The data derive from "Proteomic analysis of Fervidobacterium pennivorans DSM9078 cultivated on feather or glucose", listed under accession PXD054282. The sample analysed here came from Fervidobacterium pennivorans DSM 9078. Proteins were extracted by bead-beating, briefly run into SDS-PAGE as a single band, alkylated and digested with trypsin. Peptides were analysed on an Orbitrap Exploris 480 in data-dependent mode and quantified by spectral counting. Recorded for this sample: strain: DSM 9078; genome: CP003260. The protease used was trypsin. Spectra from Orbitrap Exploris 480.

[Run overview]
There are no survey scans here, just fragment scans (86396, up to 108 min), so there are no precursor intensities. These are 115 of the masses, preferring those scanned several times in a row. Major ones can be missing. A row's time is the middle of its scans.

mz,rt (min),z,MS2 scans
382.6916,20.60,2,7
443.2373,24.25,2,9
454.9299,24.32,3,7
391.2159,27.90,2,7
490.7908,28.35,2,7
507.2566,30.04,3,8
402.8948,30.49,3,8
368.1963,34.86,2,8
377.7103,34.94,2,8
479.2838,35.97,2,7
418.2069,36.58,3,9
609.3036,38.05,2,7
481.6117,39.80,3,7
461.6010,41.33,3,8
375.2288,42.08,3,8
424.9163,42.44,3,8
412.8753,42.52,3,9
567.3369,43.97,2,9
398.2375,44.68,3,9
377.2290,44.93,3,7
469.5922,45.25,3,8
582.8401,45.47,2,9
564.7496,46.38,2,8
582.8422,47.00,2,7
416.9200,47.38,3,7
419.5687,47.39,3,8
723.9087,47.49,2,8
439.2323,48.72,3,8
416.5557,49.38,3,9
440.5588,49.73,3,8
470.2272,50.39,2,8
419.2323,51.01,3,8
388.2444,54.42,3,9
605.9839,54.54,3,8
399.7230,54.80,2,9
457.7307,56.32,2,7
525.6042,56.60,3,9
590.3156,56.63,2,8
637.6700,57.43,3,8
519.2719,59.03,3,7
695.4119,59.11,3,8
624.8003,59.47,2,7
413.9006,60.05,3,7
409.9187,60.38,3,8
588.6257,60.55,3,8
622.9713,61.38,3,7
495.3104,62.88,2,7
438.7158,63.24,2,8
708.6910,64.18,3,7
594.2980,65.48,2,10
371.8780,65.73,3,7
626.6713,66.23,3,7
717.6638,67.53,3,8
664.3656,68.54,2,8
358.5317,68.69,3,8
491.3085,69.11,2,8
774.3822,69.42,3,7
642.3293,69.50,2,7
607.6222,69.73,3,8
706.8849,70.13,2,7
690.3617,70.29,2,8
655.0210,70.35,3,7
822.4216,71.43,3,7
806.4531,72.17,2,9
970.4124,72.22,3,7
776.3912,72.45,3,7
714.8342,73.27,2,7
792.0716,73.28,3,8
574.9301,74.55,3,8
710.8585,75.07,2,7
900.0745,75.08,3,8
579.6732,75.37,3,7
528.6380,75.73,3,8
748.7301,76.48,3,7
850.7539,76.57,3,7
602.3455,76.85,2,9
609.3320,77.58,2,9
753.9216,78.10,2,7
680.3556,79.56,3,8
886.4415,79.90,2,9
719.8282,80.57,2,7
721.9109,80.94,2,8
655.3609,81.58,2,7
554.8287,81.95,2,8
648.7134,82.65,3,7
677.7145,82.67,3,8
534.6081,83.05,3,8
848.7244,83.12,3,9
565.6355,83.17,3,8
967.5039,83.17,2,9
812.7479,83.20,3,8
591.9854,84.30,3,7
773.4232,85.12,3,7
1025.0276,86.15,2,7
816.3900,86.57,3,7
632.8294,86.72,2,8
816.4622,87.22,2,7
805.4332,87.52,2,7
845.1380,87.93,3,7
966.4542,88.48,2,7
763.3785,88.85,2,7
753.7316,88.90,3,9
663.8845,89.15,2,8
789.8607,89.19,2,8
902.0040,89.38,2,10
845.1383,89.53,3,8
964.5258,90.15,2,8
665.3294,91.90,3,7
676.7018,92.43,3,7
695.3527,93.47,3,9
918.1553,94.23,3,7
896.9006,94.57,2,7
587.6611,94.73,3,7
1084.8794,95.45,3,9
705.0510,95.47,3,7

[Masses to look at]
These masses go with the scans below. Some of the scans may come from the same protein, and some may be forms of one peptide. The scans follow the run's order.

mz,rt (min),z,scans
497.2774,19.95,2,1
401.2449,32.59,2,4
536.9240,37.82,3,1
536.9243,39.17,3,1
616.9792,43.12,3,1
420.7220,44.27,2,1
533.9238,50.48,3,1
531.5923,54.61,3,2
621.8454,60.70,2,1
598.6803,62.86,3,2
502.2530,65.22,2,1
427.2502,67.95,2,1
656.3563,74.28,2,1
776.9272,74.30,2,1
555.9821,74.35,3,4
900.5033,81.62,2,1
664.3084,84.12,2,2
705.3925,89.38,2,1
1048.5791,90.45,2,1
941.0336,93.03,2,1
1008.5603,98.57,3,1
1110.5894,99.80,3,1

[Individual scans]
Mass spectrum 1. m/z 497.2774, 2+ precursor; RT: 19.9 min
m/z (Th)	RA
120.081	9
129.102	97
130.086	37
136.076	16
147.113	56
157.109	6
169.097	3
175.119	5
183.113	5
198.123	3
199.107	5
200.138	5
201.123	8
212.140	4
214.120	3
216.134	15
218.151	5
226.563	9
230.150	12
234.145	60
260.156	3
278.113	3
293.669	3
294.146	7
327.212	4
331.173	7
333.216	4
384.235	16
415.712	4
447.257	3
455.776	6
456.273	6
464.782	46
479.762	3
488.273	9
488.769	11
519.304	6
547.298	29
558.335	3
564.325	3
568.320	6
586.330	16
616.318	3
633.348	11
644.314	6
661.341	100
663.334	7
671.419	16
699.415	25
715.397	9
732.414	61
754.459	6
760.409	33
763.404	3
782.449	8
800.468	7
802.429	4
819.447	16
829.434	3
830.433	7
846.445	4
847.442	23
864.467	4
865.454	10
Best hit: RGLGYNVSK - almost certain, 99%
Peak assignments: 147.113 is y1, 234.145 is y2, 333.216 is y3, 447.257 is y4, 327.212 is b3, 384.235 is b4, 547.298 is b5, 661.341 is b6, 331.173 is b6++, 760.409 is b7, 847.442 is b8, 129.102 is y1-H2O, 130.086 is y1-NH3, 216.134 is y2-H2O, 763.404 is y7-NH3, 644.314 is b6-NH3, 829.434 is b8-H2O, 415.712 is b8-NH3++, 519.304 is a5, 633.348 is a6, 732.414 is a7, 819.447 is a8, 488.273 is precursor-H2O++, 488.769 is precursor-NH3++, 214.120 is internal NV, 278.113 is internal YN, 136.076 is imm. Y

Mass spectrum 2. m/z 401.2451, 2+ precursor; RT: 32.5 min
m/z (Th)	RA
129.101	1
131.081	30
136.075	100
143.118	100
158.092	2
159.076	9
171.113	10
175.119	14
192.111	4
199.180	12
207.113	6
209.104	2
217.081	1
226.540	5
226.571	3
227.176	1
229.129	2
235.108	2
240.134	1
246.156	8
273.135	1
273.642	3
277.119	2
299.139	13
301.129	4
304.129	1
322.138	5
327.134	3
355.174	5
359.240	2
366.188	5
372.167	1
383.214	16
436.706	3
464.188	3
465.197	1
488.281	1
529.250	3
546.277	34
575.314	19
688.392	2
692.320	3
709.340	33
Best hit: LISEIAR - highly likely, 90%
Peak assignments: 175.119 is y1, 246.156 is y2, 359.240 is y3, 488.281 is y4, 575.314 is y5, 688.392 is y6, 227.176 is b2, 158.092 is y1-NH3, 229.129 is y2-NH3, 199.180 is a2

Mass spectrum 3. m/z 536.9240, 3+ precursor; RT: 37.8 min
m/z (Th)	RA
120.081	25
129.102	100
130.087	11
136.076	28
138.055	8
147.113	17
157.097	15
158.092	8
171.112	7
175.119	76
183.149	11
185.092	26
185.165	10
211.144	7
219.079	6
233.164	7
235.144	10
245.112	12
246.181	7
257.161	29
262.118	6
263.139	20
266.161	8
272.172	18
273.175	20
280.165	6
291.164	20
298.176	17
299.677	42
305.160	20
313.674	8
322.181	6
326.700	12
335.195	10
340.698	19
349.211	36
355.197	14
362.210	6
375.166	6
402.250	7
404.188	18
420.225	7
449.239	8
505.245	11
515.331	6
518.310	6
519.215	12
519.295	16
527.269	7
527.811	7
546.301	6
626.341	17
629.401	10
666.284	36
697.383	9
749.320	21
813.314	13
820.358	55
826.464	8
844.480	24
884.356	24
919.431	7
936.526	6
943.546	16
Best hit: HKFNVVAM(ox)FDNDR - almost certain, 99%
Peak assignments: 175.119 is y1, 404.188 is y3, 519.215 is y4, 666.284 is y5, 813.314 is y6, 884.356 is y7, 266.161 is b2, 527.269 is b4, 626.341 is b5, 313.674 is b5++, 158.092 is y1-NH3, 749.320 is y6-CH4SO, 820.358 is y7-CH4SO, 919.431 is y8-CH4SO, 305.160 is b5-NH3++, 120.081 is imm. F

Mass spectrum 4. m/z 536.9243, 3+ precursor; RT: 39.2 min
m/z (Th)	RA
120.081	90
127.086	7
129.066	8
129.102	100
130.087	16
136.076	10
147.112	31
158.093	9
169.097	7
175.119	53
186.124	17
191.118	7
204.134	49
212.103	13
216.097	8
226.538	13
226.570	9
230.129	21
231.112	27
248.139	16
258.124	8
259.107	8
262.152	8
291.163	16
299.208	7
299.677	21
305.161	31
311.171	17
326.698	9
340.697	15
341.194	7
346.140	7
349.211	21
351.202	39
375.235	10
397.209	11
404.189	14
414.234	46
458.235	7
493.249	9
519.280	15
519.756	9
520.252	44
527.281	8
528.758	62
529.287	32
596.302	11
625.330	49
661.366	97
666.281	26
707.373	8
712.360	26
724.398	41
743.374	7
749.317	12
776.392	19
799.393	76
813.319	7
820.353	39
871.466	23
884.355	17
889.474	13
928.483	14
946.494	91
Same precursor as scan 3. Shared peaks include that scan's y1, y3, y5, y6 and y7.
Best hit: HKFNVVAM(ox)FDNDR - almost certain, 98%
Peak assignments: 175.119 is y1, 404.189 is y3, 666.281 is y5, 813.319 is y6, 884.355 is y7, 158.093 is y1-NH3, 749.317 is y6-CH4SO, 820.353 is y7-CH4SO, 305.161 is b5-NH3++, 120.081 is imm. F
Further peaks fit a co-eluting peptide: KGLDPNVFGK, 2+, precursor 537.80. Ions: 147.112 is y1, 186.124 is b2, 204.134 is y2, 299.208 is b3, 351.202 is y3, 414.234 is b4, 625.330 is b6, 661.366 is y6, 724.398 is b7, 776.392 is y7, 871.466 is b8, 889.474 is y8, 928.483 is b9, 946.494 is y9

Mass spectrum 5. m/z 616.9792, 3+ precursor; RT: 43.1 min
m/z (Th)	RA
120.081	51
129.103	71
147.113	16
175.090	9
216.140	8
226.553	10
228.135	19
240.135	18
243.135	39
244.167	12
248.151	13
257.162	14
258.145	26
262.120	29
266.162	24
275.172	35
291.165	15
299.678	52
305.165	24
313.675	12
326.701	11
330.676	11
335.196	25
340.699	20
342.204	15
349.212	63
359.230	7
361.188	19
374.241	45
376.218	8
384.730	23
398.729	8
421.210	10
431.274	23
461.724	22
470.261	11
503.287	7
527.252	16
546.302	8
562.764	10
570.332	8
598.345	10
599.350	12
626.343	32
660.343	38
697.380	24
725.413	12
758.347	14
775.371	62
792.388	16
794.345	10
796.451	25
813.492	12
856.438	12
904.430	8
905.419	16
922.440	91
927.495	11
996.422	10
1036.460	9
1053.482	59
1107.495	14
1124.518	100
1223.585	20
Against scan 3, the neutral mass is about 240.17 Da heavier. Recurring here: that scan's b2, b5 and b5++. Moved by the same mass: scan 3's y6 to 1053.482 (y8 here), y7 to 1124.518 (y9 here).
Best hit: HKFNVVAMFDNDRQK - almost certain, 99%
Peak assignments: 147.113 is y1, 275.172 is y2, 431.274 is y3, 216.140 is y3++, 546.302 is y4, 660.343 is y5, 330.676 is y5++, 775.371 is y6, 922.440 is y7, 461.724 is y7++, 1053.482 is y8, 1124.518 is y9, 562.764 is y9++, 1223.585 is y10, 792.388 is y13++, 856.438 is y14++, 266.162 is b2, 626.343 is b5, 313.675 is b5++, 725.413 is b6, 796.451 is b7, 398.729 is b7++, 927.495 is b8, 129.103 is y1-H2O, 257.162 is y2-H2O, 258.145 is y2-NH3, 758.347 is y6-NH3, 904.430 is y7-H2O, 905.419 is y7-NH3, 1036.460 is y8-NH3, 1107.495 is y9-NH3, 248.151 is b2-H2O, 305.165 is b5-NH3++, 598.345 is a5, 262.120 is internal FN, 361.188 is internal FNV, 120.081 is imm. F

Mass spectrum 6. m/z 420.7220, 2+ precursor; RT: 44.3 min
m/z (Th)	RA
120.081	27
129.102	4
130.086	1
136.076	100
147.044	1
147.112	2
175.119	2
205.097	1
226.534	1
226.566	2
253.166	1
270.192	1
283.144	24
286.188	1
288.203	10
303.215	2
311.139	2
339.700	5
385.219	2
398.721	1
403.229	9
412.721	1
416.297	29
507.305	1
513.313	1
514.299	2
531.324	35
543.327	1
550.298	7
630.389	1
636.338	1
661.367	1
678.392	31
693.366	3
Best hit: FGEFGKR - highly likely, 85%
Peak assignments: 175.119 is y1, 303.215 is y2, 507.305 is y4, 636.338 is y5, 693.366 is y6, 205.097 is b2, 286.188 is y2-NH3, 120.081 is imm. F

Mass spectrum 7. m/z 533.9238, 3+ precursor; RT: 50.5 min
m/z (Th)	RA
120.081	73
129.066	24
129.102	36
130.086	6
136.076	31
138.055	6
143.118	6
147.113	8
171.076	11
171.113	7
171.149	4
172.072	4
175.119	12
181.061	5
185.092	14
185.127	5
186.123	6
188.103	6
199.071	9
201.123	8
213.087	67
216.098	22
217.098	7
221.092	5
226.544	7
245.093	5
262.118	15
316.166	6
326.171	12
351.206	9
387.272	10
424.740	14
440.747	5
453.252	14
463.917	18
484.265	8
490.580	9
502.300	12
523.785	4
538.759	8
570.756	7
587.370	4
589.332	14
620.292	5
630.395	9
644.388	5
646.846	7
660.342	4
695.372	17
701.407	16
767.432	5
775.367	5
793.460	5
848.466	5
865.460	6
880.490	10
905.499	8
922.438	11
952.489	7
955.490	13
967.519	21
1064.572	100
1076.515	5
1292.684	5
Compared with scan 5, the neutral mass is about 249.17 Da lighter. Recurring here: scan 5's y1, y5, y6 and y7.
Best hit: FNVVAM(ox)FDNDRQK - almost certain, 99%
Peak assignments: 147.113 is y1, 660.342 is y5, 775.367 is y6, 922.438 is y7, 570.756 is y9++, 620.292 is y10++, 262.118 is b2, 129.102 is y1-H2O, 130.086 is y1-NH3, 1076.515 is y9-CH4SO, 538.759 is y9-CH4SO++, 245.093 is b2-NH3, 120.081 is imm. F

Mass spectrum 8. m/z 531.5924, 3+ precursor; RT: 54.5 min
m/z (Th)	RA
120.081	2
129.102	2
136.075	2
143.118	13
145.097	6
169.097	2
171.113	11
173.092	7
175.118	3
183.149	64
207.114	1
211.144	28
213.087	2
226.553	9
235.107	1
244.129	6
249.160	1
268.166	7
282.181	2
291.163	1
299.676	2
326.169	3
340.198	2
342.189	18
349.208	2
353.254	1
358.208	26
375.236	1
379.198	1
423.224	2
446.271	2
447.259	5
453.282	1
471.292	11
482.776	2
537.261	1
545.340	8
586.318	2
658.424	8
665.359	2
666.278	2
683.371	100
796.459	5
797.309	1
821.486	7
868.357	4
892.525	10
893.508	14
Compared with scan 3, the neutral mass is about 15.99 Da lighter. Recurring here: that scan's y1 and y5. Shifted by that mass: that scan's y6 to 797.309, y7 to 868.357.
Best hit: HKFNVVAMFDNDR - highly likely, 90%
Peak assignments: 175.118 is y1, 666.278 is y5, 797.309 is y6, 868.357 is y7, 207.114 is b3++, 796.459 is b7, 120.081 is imm. F

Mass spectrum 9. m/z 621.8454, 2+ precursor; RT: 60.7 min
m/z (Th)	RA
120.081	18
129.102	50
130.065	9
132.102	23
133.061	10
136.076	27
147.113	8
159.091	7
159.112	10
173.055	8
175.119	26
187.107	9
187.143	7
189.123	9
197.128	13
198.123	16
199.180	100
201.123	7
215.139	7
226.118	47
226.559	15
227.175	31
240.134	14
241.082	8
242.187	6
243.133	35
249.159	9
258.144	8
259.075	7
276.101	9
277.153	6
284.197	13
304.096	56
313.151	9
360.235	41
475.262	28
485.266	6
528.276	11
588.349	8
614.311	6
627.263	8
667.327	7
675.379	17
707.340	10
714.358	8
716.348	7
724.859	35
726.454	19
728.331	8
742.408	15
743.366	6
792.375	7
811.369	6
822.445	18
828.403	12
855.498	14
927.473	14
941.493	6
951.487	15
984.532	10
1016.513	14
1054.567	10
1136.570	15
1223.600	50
Best hit: not identified

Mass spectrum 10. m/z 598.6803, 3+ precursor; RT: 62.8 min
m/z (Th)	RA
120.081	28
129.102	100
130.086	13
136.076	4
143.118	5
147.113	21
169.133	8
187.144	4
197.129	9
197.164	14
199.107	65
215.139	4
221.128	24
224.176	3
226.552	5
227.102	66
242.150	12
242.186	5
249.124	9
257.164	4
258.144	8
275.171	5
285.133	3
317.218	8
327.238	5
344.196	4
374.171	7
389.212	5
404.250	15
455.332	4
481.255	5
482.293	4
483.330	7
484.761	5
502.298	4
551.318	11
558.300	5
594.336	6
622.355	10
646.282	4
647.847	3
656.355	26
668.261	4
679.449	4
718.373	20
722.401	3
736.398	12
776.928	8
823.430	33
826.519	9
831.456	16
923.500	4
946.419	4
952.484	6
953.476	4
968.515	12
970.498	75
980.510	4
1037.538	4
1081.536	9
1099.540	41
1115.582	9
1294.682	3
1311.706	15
Best hit: KIAGIPVFHISELNQK - almost certain, 99%
Peak assignments: 147.113 is y1, 275.171 is y2, 389.212 is y3, 502.298 is y4, 718.373 is y6, 831.456 is y7, 968.515 is y8, 484.761 is y8++, 1115.582 is y9, 558.300 is y9++, 1311.706 is y11, 656.355 is y11++, 776.928 is y14++, 242.186 is b2, 483.330 is b5, 679.449 is b7, 826.519 is b8, 482.293 is b9++, 129.102 is y1-H2O, 130.086 is y1-NH3, 258.144 is y2-NH3, 1294.682 is y11-NH3, 647.847 is y11-NH3++, 224.176 is b2-H2O, 455.332 is a5, 242.150 is internal IAG, 344.196 is internal PVF, 481.255 is internal PVFH, 594.336 is internal PVFHI, 120.081 is imm. F
Further peaks fit a co-eluting peptide: PEFSNAFSGLK, 2+, precursor 598.80. Ions: 227.102 is b2, 317.218 is y3, 374.171 is b3, 404.250 is y4, 551.318 is y5, 622.355 is y6, 646.282 is b6, 736.398 is y7, 823.430 is y8, 970.498 is y9, 1099.540 is y10

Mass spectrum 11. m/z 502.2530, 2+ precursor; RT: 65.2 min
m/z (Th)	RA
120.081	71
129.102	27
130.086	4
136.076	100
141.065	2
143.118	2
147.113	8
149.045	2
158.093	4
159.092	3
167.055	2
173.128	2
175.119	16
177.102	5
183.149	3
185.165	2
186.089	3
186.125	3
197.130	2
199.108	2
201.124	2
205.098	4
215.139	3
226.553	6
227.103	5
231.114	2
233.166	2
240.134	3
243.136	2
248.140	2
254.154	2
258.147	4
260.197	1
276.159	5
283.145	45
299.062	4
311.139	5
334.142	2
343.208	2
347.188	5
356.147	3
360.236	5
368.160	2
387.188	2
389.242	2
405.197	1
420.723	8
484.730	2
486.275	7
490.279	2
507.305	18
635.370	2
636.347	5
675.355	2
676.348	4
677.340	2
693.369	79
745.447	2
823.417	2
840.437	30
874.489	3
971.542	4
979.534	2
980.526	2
Relative to scan 6, the neutral mass is about 163.06 Da heavier. Shared peaks include that scan's y1, y4, y5 and y6. Moved by the same mass: scan 6's b2 to 368.160 (b3 here).
Best hit: YFGEFGKR - almost certain, 99%
Peak assignments: 175.119 is y1, 360.236 is y3, 507.305 is y4, 254.154 is y4++, 636.347 is y5, 693.369 is y6, 347.188 is y6++, 840.437 is y7, 420.723 is y7++, 311.139 is b2, 368.160 is b3, 158.093 is y1-NH3, 343.208 is y3-NH3, 490.279 is y4-NH3, 675.355 is y6-H2O, 676.348 is y6-NH3, 823.417 is y7-NH3, 283.145 is a2, 177.102 is internal FG-CO, 186.125 is internal GK, 205.098 is internal FG, 334.142 is internal FGE, 120.081 is imm. F, 136.076 is imm. Y

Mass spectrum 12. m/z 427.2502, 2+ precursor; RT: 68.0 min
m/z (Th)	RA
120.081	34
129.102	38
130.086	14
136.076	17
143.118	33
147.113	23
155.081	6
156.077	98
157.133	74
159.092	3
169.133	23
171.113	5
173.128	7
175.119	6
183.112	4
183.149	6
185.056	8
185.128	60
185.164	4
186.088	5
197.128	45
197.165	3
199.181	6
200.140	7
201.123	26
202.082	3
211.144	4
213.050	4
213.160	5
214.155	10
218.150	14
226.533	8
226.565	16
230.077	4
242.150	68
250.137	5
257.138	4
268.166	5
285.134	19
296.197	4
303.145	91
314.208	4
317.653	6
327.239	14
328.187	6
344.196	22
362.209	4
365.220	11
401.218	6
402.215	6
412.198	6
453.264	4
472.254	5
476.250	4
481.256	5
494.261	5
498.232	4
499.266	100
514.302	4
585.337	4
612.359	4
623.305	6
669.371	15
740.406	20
Best hit: IAGIPVFH - almost certain, 99%
Peak assignments: 156.077 is y1, 303.145 is y2, 402.215 is y3, 499.266 is y4, 250.137 is y4++, 669.371 is y6, 740.406 is y7, 185.128 is b2, 242.150 is b3, 285.134 is y2-H2O, 481.256 is y4-H2O, 157.133 is a2, 214.155 is a3, 143.118 is internal GI-CO, 169.133 is internal PV-CO, 171.113 is internal GI, 183.149 is internal IP-CO, 197.128 is internal PV, 211.144 is internal IP, 268.166 is internal GIP, 344.196 is internal PVF, 120.081 is imm. F

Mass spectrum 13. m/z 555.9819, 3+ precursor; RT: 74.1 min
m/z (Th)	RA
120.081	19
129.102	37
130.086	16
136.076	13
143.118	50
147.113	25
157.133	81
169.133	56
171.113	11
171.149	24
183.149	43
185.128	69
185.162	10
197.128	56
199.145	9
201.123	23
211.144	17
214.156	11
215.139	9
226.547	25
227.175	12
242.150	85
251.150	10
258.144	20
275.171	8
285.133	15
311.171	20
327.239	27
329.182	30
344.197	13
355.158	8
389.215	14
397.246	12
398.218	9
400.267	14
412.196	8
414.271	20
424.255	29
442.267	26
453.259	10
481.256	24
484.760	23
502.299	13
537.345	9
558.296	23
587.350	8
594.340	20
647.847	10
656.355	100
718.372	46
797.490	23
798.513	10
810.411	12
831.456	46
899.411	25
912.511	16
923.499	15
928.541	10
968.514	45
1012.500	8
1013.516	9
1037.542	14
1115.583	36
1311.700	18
Relative to scan 10, the neutral mass is about 128.10 Da lighter. The peaks in common include that scan's y6, y7, y8, y8++, y9, y9++, y11 and y11++.
Best hit: IAGIPVFHISELNQK - almost certain, 99%
Peak assignments: 147.113 is y1, 275.171 is y2, 389.215 is y3, 502.299 is y4, 718.372 is y6, 831.456 is y7, 968.514 is y8, 484.760 is y8++, 1115.583 is y9, 558.296 is y9++, 1311.700 is y11, 656.355 is y11++, 185.128 is b2, 242.150 is b3, 129.102 is y1-H2O, 130.086 is y1-NH3, 258.144 is y2-NH3, 647.847 is y11-NH3++, 157.133 is a2, 214.156 is a3, 143.118 is internal GI-CO, 169.133 is internal PV-CO, 171.113 is internal GI, 183.149 is internal IP-CO, 197.128 is internal PV, 201.123 is internal IS, 211.144 is internal IP, 251.150 is internal HI, 285.133 is internal FH, 344.197 is internal PVF, 398.218 is internal FHI, 481.256 is internal PVFH, 594.340 is internal PVFHI, 120.081 is imm. F

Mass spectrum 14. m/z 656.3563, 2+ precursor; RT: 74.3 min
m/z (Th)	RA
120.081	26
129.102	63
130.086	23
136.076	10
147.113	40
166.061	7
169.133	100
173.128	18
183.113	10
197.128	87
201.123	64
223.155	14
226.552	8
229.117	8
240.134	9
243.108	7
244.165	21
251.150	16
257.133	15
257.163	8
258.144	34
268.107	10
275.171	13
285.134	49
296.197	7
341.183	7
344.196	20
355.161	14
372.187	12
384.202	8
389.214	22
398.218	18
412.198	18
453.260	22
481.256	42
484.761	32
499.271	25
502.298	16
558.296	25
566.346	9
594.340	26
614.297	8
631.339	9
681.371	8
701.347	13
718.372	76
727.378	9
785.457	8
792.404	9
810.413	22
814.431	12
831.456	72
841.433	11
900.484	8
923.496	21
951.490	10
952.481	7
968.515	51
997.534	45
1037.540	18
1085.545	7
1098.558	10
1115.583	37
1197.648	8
Relative to scan 13, the neutral mass is about 354.23 Da lighter. Shared peaks include that scan's y3, y4, y6, y7, y8, y8++, y9 and y9++.
Best hit: PVFHISELNQK - almost certain, 99%
Peak assignments: 147.113 is y1, 275.171 is y2, 389.214 is y3, 502.298 is y4, 631.339 is y5, 718.372 is y6, 831.456 is y7, 968.515 is y8, 484.761 is y8++, 1115.583 is y9, 558.296 is y9++, 197.128 is b2, 344.196 is b3, 481.256 is b4, 594.340 is b5, 681.371 is b6, 810.413 is b7, 923.496 is b8, 1037.540 is b9, 129.102 is y1-H2O, 130.086 is y1-NH3, 258.144 is y2-NH3, 372.187 is y3-NH3, 701.347 is y6-NH3, 814.431 is y7-NH3, 951.490 is y8-NH3, 1098.558 is y9-NH3, 792.404 is b7-H2O, 169.133 is a2, 453.260 is a4, 566.346 is a5, 173.128 is internal IS-CO, 183.113 is internal IS-H2O, 201.123 is internal IS, 223.155 is internal HI-CO, 243.108 is internal NQ, 251.150 is internal HI, 285.134 is internal FH, 384.202 is internal VFH, 398.218 is internal FHI, 120.081 is imm. F

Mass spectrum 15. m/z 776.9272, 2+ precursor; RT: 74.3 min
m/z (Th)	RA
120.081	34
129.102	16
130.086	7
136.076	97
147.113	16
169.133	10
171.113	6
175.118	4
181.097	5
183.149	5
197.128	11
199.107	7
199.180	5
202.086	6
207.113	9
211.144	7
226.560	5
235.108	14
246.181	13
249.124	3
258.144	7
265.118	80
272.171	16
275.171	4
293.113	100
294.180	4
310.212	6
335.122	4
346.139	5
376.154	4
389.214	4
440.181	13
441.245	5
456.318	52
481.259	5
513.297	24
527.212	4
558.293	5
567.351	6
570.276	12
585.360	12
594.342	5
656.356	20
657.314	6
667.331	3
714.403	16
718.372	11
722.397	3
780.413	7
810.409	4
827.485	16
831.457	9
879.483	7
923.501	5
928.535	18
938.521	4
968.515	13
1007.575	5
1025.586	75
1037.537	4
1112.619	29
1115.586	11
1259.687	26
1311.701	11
Compared with scan 13, this peptide measures about 113.08 Da lighter. Recurring here: that scan's y3, y6, y7, y8, y9, y9++, y11 and y11++.
Best hit: AGIPVFHISELNQK - almost certain, 99%
Peak assignments: 147.113 is y1, 275.171 is y2, 389.214 is y3, 718.372 is y6, 831.457 is y7, 968.515 is y8, 1115.586 is y9, 558.293 is y9++, 1311.701 is y11, 656.356 is y11++, 722.397 is b7, 129.102 is y1-H2O, 130.086 is y1-NH3, 258.144 is y2-NH3, 120.081 is imm. F

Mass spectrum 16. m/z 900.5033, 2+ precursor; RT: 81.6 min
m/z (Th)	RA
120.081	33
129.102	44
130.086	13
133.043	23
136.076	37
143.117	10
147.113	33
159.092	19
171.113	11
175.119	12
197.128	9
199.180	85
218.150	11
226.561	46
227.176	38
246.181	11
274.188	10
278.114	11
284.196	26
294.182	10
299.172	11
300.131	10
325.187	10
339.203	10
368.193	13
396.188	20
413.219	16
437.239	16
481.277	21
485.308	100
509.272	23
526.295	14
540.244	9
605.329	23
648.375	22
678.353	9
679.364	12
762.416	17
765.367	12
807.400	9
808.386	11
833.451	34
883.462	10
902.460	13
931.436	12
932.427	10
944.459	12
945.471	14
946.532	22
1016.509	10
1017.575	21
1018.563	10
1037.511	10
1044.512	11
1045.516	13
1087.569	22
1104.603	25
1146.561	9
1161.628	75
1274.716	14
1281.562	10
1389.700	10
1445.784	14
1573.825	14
Best hit: IIGAGNLGSALANYPGLAK - almost certain, 99%
Peak assignments: 147.113 is y1, 218.150 is y2, 485.308 is y5, 648.375 is y6, 762.416 is y7, 833.451 is y8, 946.532 is y9, 1017.575 is y10, 1104.603 is y11, 1161.628 is y12, 1274.716 is y13, 1445.784 is y15, 1573.825 is y17, 227.176 is b2, 284.196 is b3, 526.295 is b6, 129.102 is y1-H2O, 130.086 is y1-NH3, 1087.569 is y11-NH3, 509.272 is b6-NH3, 199.180 is a2, 143.117 is internal IG-CO, 171.113 is internal IG, 278.114 is internal NY, 299.172 is internal LAN, 300.131 is internal GAGN, 339.203 is internal PGLA, 136.076 is imm. Y

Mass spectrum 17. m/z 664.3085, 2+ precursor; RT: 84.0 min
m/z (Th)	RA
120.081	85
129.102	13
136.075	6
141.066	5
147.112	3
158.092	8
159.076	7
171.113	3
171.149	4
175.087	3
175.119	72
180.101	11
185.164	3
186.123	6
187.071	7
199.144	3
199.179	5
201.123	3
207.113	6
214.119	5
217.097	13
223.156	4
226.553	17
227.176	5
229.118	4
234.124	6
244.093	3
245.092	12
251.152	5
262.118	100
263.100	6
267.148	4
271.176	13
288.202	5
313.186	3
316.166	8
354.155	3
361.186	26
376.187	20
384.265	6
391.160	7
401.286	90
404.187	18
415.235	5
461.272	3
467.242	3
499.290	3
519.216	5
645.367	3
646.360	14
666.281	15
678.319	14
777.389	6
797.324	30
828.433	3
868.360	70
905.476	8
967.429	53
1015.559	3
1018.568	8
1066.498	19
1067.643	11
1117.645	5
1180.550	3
Compared with scan 8, the neutral mass is about 265.15 Da lighter. Recurring here: scan 8's y1, y5, y6 and y7.
Best hit: FNVVAMFDNDR - almost certain, 99%
Peak assignments: 175.119 is y1, 404.187 is y3, 519.216 is y4, 666.281 is y5, 797.324 is y6, 868.360 is y7, 967.429 is y8, 1066.498 is y9, 1180.550 is y10, 262.118 is b2, 361.186 is b3, 158.092 is y1-NH3, 245.092 is b2-NH3, 234.124 is a2, 171.113 is internal VA, 171.149 is internal VV-CO, 186.123 is internal NV-CO, 199.144 is internal VV, 214.119 is internal NV, 263.100 is internal FD, 313.186 is internal NVV, 120.081 is imm. F
Further peaks fit a co-eluting peptide: GEFFNEFVIKVPENYR, 3+, precursor 663.33. Ions: 187.071 is b2, 678.319 is y5, 777.389 is y6, 905.476 is y7, 1018.568 is y8

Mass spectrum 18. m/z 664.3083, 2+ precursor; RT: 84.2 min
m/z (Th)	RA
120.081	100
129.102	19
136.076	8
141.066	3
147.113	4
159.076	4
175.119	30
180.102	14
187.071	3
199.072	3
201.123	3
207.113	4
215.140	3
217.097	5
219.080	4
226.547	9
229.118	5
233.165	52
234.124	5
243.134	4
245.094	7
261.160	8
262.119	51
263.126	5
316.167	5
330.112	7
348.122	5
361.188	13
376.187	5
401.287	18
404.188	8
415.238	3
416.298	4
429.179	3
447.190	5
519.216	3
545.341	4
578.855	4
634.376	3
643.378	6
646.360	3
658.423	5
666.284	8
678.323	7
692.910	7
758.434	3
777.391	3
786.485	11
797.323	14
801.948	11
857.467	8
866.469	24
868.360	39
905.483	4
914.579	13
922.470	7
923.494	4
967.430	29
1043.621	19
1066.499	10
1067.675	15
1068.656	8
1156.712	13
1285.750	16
The same precursor as scan 17 and at about the same time. Recurring here: scan 17's y1, y3, y4, y5, y6, y7, y8 and y9.
Best hit: FNVVAMFDNDR - almost certain, 99%
Peak assignments: 175.119 is y1, 404.188 is y3, 519.216 is y4, 666.284 is y5, 797.323 is y6, 868.360 is y7, 967.430 is y8, 1066.499 is y9, 262.119 is b2, 361.188 is b3, 245.094 is b2-NH3, 234.124 is a2, 120.081 is imm. F
Further peaks fit a co-eluting peptide: FIESMVEIEKQLEKIR, 3+, precursor 664.70. Ions: 261.160 is b2, 416.298 is y3, 545.341 is y4, 658.423 is y5, 786.485 is y6, 914.579 is y7, 1043.621 is y8, 1285.750 is y10

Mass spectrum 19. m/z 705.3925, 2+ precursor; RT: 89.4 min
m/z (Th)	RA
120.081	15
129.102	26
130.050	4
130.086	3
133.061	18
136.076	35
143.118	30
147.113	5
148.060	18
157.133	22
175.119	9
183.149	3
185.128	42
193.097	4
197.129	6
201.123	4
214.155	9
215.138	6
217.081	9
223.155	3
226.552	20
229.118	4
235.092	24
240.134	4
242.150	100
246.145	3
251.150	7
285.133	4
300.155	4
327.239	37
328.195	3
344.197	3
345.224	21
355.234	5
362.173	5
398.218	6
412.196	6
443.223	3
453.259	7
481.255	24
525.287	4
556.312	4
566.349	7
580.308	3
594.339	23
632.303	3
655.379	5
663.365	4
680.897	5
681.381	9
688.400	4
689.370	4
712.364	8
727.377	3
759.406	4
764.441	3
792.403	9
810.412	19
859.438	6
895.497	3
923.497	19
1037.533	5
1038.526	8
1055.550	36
Relative to scan 13, the neutral mass is about 256.15 Da lighter. Shared peaks include scan 13's b2 and b3. Moved by the same mass: that scan's y3 to 133.061 (y1 here), y4 to 246.145 (y2 here), y8 to 712.364 (y6 here), y9 to 859.438 (y7 here), y11 to 1055.550 (y9 here).
Best hit: IAGIPVFHISELN - almost certain, 99%
Peak assignments: 133.061 is y1, 246.145 is y2, 712.364 is y6, 859.438 is y7, 1055.550 is y9, 185.128 is b2, 242.150 is b3, 355.234 is b4, 229.118 is y2-NH3, 1037.533 is y9-H2O, 1038.526 is y9-NH3, 157.133 is a2, 214.155 is a3, 327.239 is a4, 344.197 is internal PVF, 398.218 is internal FHI, 481.255 is internal PVFH, 594.339 is internal PVFHI, 120.081 is imm. F

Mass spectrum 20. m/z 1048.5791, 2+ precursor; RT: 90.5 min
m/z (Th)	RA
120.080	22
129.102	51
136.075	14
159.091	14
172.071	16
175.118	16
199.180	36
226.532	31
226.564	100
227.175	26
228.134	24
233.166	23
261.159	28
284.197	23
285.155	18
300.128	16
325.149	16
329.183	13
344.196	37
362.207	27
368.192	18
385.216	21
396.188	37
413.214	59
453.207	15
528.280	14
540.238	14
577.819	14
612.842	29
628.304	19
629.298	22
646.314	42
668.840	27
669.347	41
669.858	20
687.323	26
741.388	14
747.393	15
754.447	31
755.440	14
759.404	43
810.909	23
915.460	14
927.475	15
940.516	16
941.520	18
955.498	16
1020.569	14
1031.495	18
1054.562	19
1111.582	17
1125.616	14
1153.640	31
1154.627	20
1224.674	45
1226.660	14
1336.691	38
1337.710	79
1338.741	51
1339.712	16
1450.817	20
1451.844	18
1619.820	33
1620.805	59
Best hit: IIGVNKEWNVAIIGAGNLGSA - highly likely, 90%
Peak assignments: 646.314 is y8, 759.404 is y9, 227.175 is b2, 284.197 is b3, 754.447 is b7, 940.516 is b8, 1054.562 is b9, 1153.640 is b10, 1224.674 is b11, 612.842 is b11++, 1450.817 is b13, 329.183 is y4-H2O, 628.304 is y8-H2O, 629.298 is y8-NH3, 741.388 is y9-H2O, 199.180 is a2, 285.155 is internal NVA, 300.128 is internal GAGN, 159.091 is imm. W, 941.520 is b8 13C

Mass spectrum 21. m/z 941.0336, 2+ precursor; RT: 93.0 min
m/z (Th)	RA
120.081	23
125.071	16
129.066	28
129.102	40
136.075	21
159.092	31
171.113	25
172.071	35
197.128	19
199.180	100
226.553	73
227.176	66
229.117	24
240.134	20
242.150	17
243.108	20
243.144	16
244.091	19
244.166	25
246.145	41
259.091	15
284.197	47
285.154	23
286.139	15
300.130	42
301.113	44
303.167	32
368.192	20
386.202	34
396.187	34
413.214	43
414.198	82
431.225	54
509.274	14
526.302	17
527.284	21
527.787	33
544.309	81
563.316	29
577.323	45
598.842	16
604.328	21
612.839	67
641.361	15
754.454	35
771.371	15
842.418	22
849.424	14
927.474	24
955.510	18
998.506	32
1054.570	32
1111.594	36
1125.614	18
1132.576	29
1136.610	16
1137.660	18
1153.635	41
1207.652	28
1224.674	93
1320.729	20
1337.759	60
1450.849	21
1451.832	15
Relative to scan 20, this peptide measures about 215.09 Da lighter. Shared peaks include scan 20's b2, b3, b7, b9, b10, b11 and b11++. Moved by the same mass: that scan's y8 to 431.225 (y5 here), y9 to 544.309 (y6 here).
Best hit: IIGVNKEWNVAIIGAGNL - almost certain, 99%
Peak assignments: 246.145 is y2, 303.167 is y3, 431.225 is y5, 544.309 is y6, 227.176 is b2, 284.197 is b3, 754.454 is b7, 1054.570 is b9, 527.787 is b9++, 1153.635 is b10, 577.323 is b10++, 1224.674 is b11, 612.839 is b11++, 1337.759 is b12, 1450.849 is b13, 229.117 is y2-NH3, 285.154 is y3-H2O, 286.139 is y3-NH3, 414.198 is y5-NH3, 527.284 is y6-NH3, 1136.610 is b10-NH3, 1207.652 is b11-NH3, 604.328 is b11-NH3++, 1320.729 is b12-NH3, 199.180 is a2, 129.066 is internal GA, 171.113 is internal IG, 172.071 is internal GN, 242.150 is internal IGA, 243.108 is internal AGN, 243.144 is internal NK, 300.130 is internal GAGN, 159.092 is imm. W

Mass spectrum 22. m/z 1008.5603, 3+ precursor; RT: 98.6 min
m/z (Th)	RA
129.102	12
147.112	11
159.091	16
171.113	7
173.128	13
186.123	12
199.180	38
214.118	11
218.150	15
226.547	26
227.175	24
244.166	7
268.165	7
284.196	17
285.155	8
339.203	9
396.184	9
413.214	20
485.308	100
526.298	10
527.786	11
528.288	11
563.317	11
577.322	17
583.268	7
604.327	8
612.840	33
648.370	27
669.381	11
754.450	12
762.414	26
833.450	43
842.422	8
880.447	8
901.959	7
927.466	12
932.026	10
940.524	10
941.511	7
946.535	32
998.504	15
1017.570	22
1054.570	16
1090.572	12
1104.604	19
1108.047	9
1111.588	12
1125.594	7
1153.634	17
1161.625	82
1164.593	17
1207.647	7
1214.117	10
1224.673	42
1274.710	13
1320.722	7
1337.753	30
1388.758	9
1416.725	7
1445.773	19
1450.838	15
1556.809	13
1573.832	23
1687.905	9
Against scan 20, the neutral mass is about 927.52 Da heavier. Recurring here: that scan's b3, b7, b8, b9, b10, b11, b11++ and b13. Moved by the same mass: that scan's y8 to 1573.832 (y17 here).
Best hit: IIGVNKEWNVAIIGAGNLGSALANYPGLAK - almost certain, 99%
Peak assignments: 147.112 is y1, 218.150 is y2, 485.308 is y5, 648.370 is y6, 762.414 is y7, 833.450 is y8, 946.535 is y9, 1017.570 is y10, 1104.604 is y11, 1161.625 is y12, 1274.710 is y13, 1388.758 is y14, 1445.773 is y15, 1573.832 is y17, 227.175 is b2, 284.196 is b3, 754.450 is b7, 940.524 is b8, 1054.570 is b9, 527.786 is b9++, 1153.634 is b10, 577.322 is b10++, 1224.673 is b11, 612.840 is b11++, 1337.753 is b12, 669.381 is b12++, 1450.838 is b13, 932.026 is b18++, 129.102 is y1-H2O, 1556.809 is y17-NH3, 1207.647 is b11-NH3, 604.327 is b11-NH3++, 1320.722 is b12-NH3, 199.180 is a2, 171.113 is internal IG, 186.123 is internal VN-CO, 214.118 is internal VN, 268.165 is internal PGL, 285.155 is internal NVA, 339.203 is internal PGLA, 159.091 is imm. W, 528.288 is b9++ 13C

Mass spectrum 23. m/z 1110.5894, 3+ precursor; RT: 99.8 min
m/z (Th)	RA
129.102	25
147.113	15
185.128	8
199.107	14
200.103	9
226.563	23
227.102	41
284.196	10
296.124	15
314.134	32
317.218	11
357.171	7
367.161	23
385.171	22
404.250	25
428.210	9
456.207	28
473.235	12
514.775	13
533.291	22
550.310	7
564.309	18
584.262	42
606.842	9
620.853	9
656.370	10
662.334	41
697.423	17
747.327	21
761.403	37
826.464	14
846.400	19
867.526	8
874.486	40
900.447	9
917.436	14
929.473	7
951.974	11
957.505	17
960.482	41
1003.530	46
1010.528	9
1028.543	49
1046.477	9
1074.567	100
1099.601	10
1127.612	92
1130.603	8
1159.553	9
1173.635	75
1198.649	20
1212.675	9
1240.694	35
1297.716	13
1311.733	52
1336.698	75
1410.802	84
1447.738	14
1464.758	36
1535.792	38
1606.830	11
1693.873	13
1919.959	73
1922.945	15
Best hit: VKELNIEMAVIAVPESAAQYVAELVEESGIK - almost certain, 99%
Peak assignments: 147.113 is y1, 317.218 is y3, 404.250 is y4, 533.291 is y5, 662.334 is y6, 761.403 is y7, 874.486 is y8, 1003.530 is y9, 1074.567 is y10, 1173.635 is y11, 1336.698 is y12, 1464.758 is y13, 1535.792 is y14, 1606.830 is y15, 1693.873 is y16, 1919.959 is y18, 960.482 is y18++, 697.423 is b6, 826.464 is b7, 957.505 is b8, 1028.543 is b9, 514.775 is b9++, 1127.612 is b10, 564.309 is b10++, 1240.694 is b11, 620.853 is b11++, 1311.733 is b12, 656.370 is b12++, 1410.802 is b13, 129.102 is y1-H2O, 1447.738 is y13-NH3, 951.974 is y18-NH3++, 1010.528 is b9-H2O, 185.128 is internal IA, 199.107 is internal PE-CO, 200.103 is internal AQ, 227.102 is internal PE, 284.196 is internal AVI, 296.124 is internal PES-H2O, 314.134 is internal PES, 385.171 is internal PESA, 456.207 is internal PESAA

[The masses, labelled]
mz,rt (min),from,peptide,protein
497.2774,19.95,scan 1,RGLGYNVSK,rex
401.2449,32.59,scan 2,LISEIAR,rex
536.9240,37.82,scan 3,HKFNVVAM(ox)FDNDR,rex
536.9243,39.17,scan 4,HKFNVVAM(ox)FDNDR,rex
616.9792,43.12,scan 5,HKFNVVAMFDNDRQK,rex
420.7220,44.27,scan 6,FGEFGKR,rex
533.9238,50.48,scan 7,FNVVAM(ox)FDNDRQK,rex
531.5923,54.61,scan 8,HKFNVVAMFDNDR,rex
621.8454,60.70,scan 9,not assigned,-
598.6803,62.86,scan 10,KIAGIPVFHISELNQK,rex
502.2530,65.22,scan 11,YFGEFGKR,rex
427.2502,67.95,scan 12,IAGIPVFH,rex
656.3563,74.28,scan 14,PVFHISELNQK,rex
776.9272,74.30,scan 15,AGIPVFHISELNQK,rex
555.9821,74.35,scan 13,IAGIPVFHISELNQK,rex
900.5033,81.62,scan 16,IIGAGNLGSALANYPGLAK,rex
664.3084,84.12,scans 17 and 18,FNVVAMFDNDR,rex
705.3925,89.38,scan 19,IAGIPVFHISELN,rex
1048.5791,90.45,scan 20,IIGVNKEWNVAIIGAGNLGSA,rex
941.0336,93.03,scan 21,IIGVNKEWNVAIIGAGNL,rex
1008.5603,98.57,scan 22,IIGVNKEWNVAIIGAGNLGSALANYPGLAK,rex
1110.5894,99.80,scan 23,VKELNIEMAVIAVPESAAQYVAELVEESGIK,rex

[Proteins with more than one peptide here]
- Scans 1, 2, 3, 4, 5, 6, 7, 8, 10, 11, 12, 13, 14, 15, 16, 17, 18, 19, 20, 21, 22 and 23: 19 peptides of Redox-sensing transcriptional repressor Rex (rex, H9UBS4). These scans cover residues 51-118 and 122-168 of its 214 residues.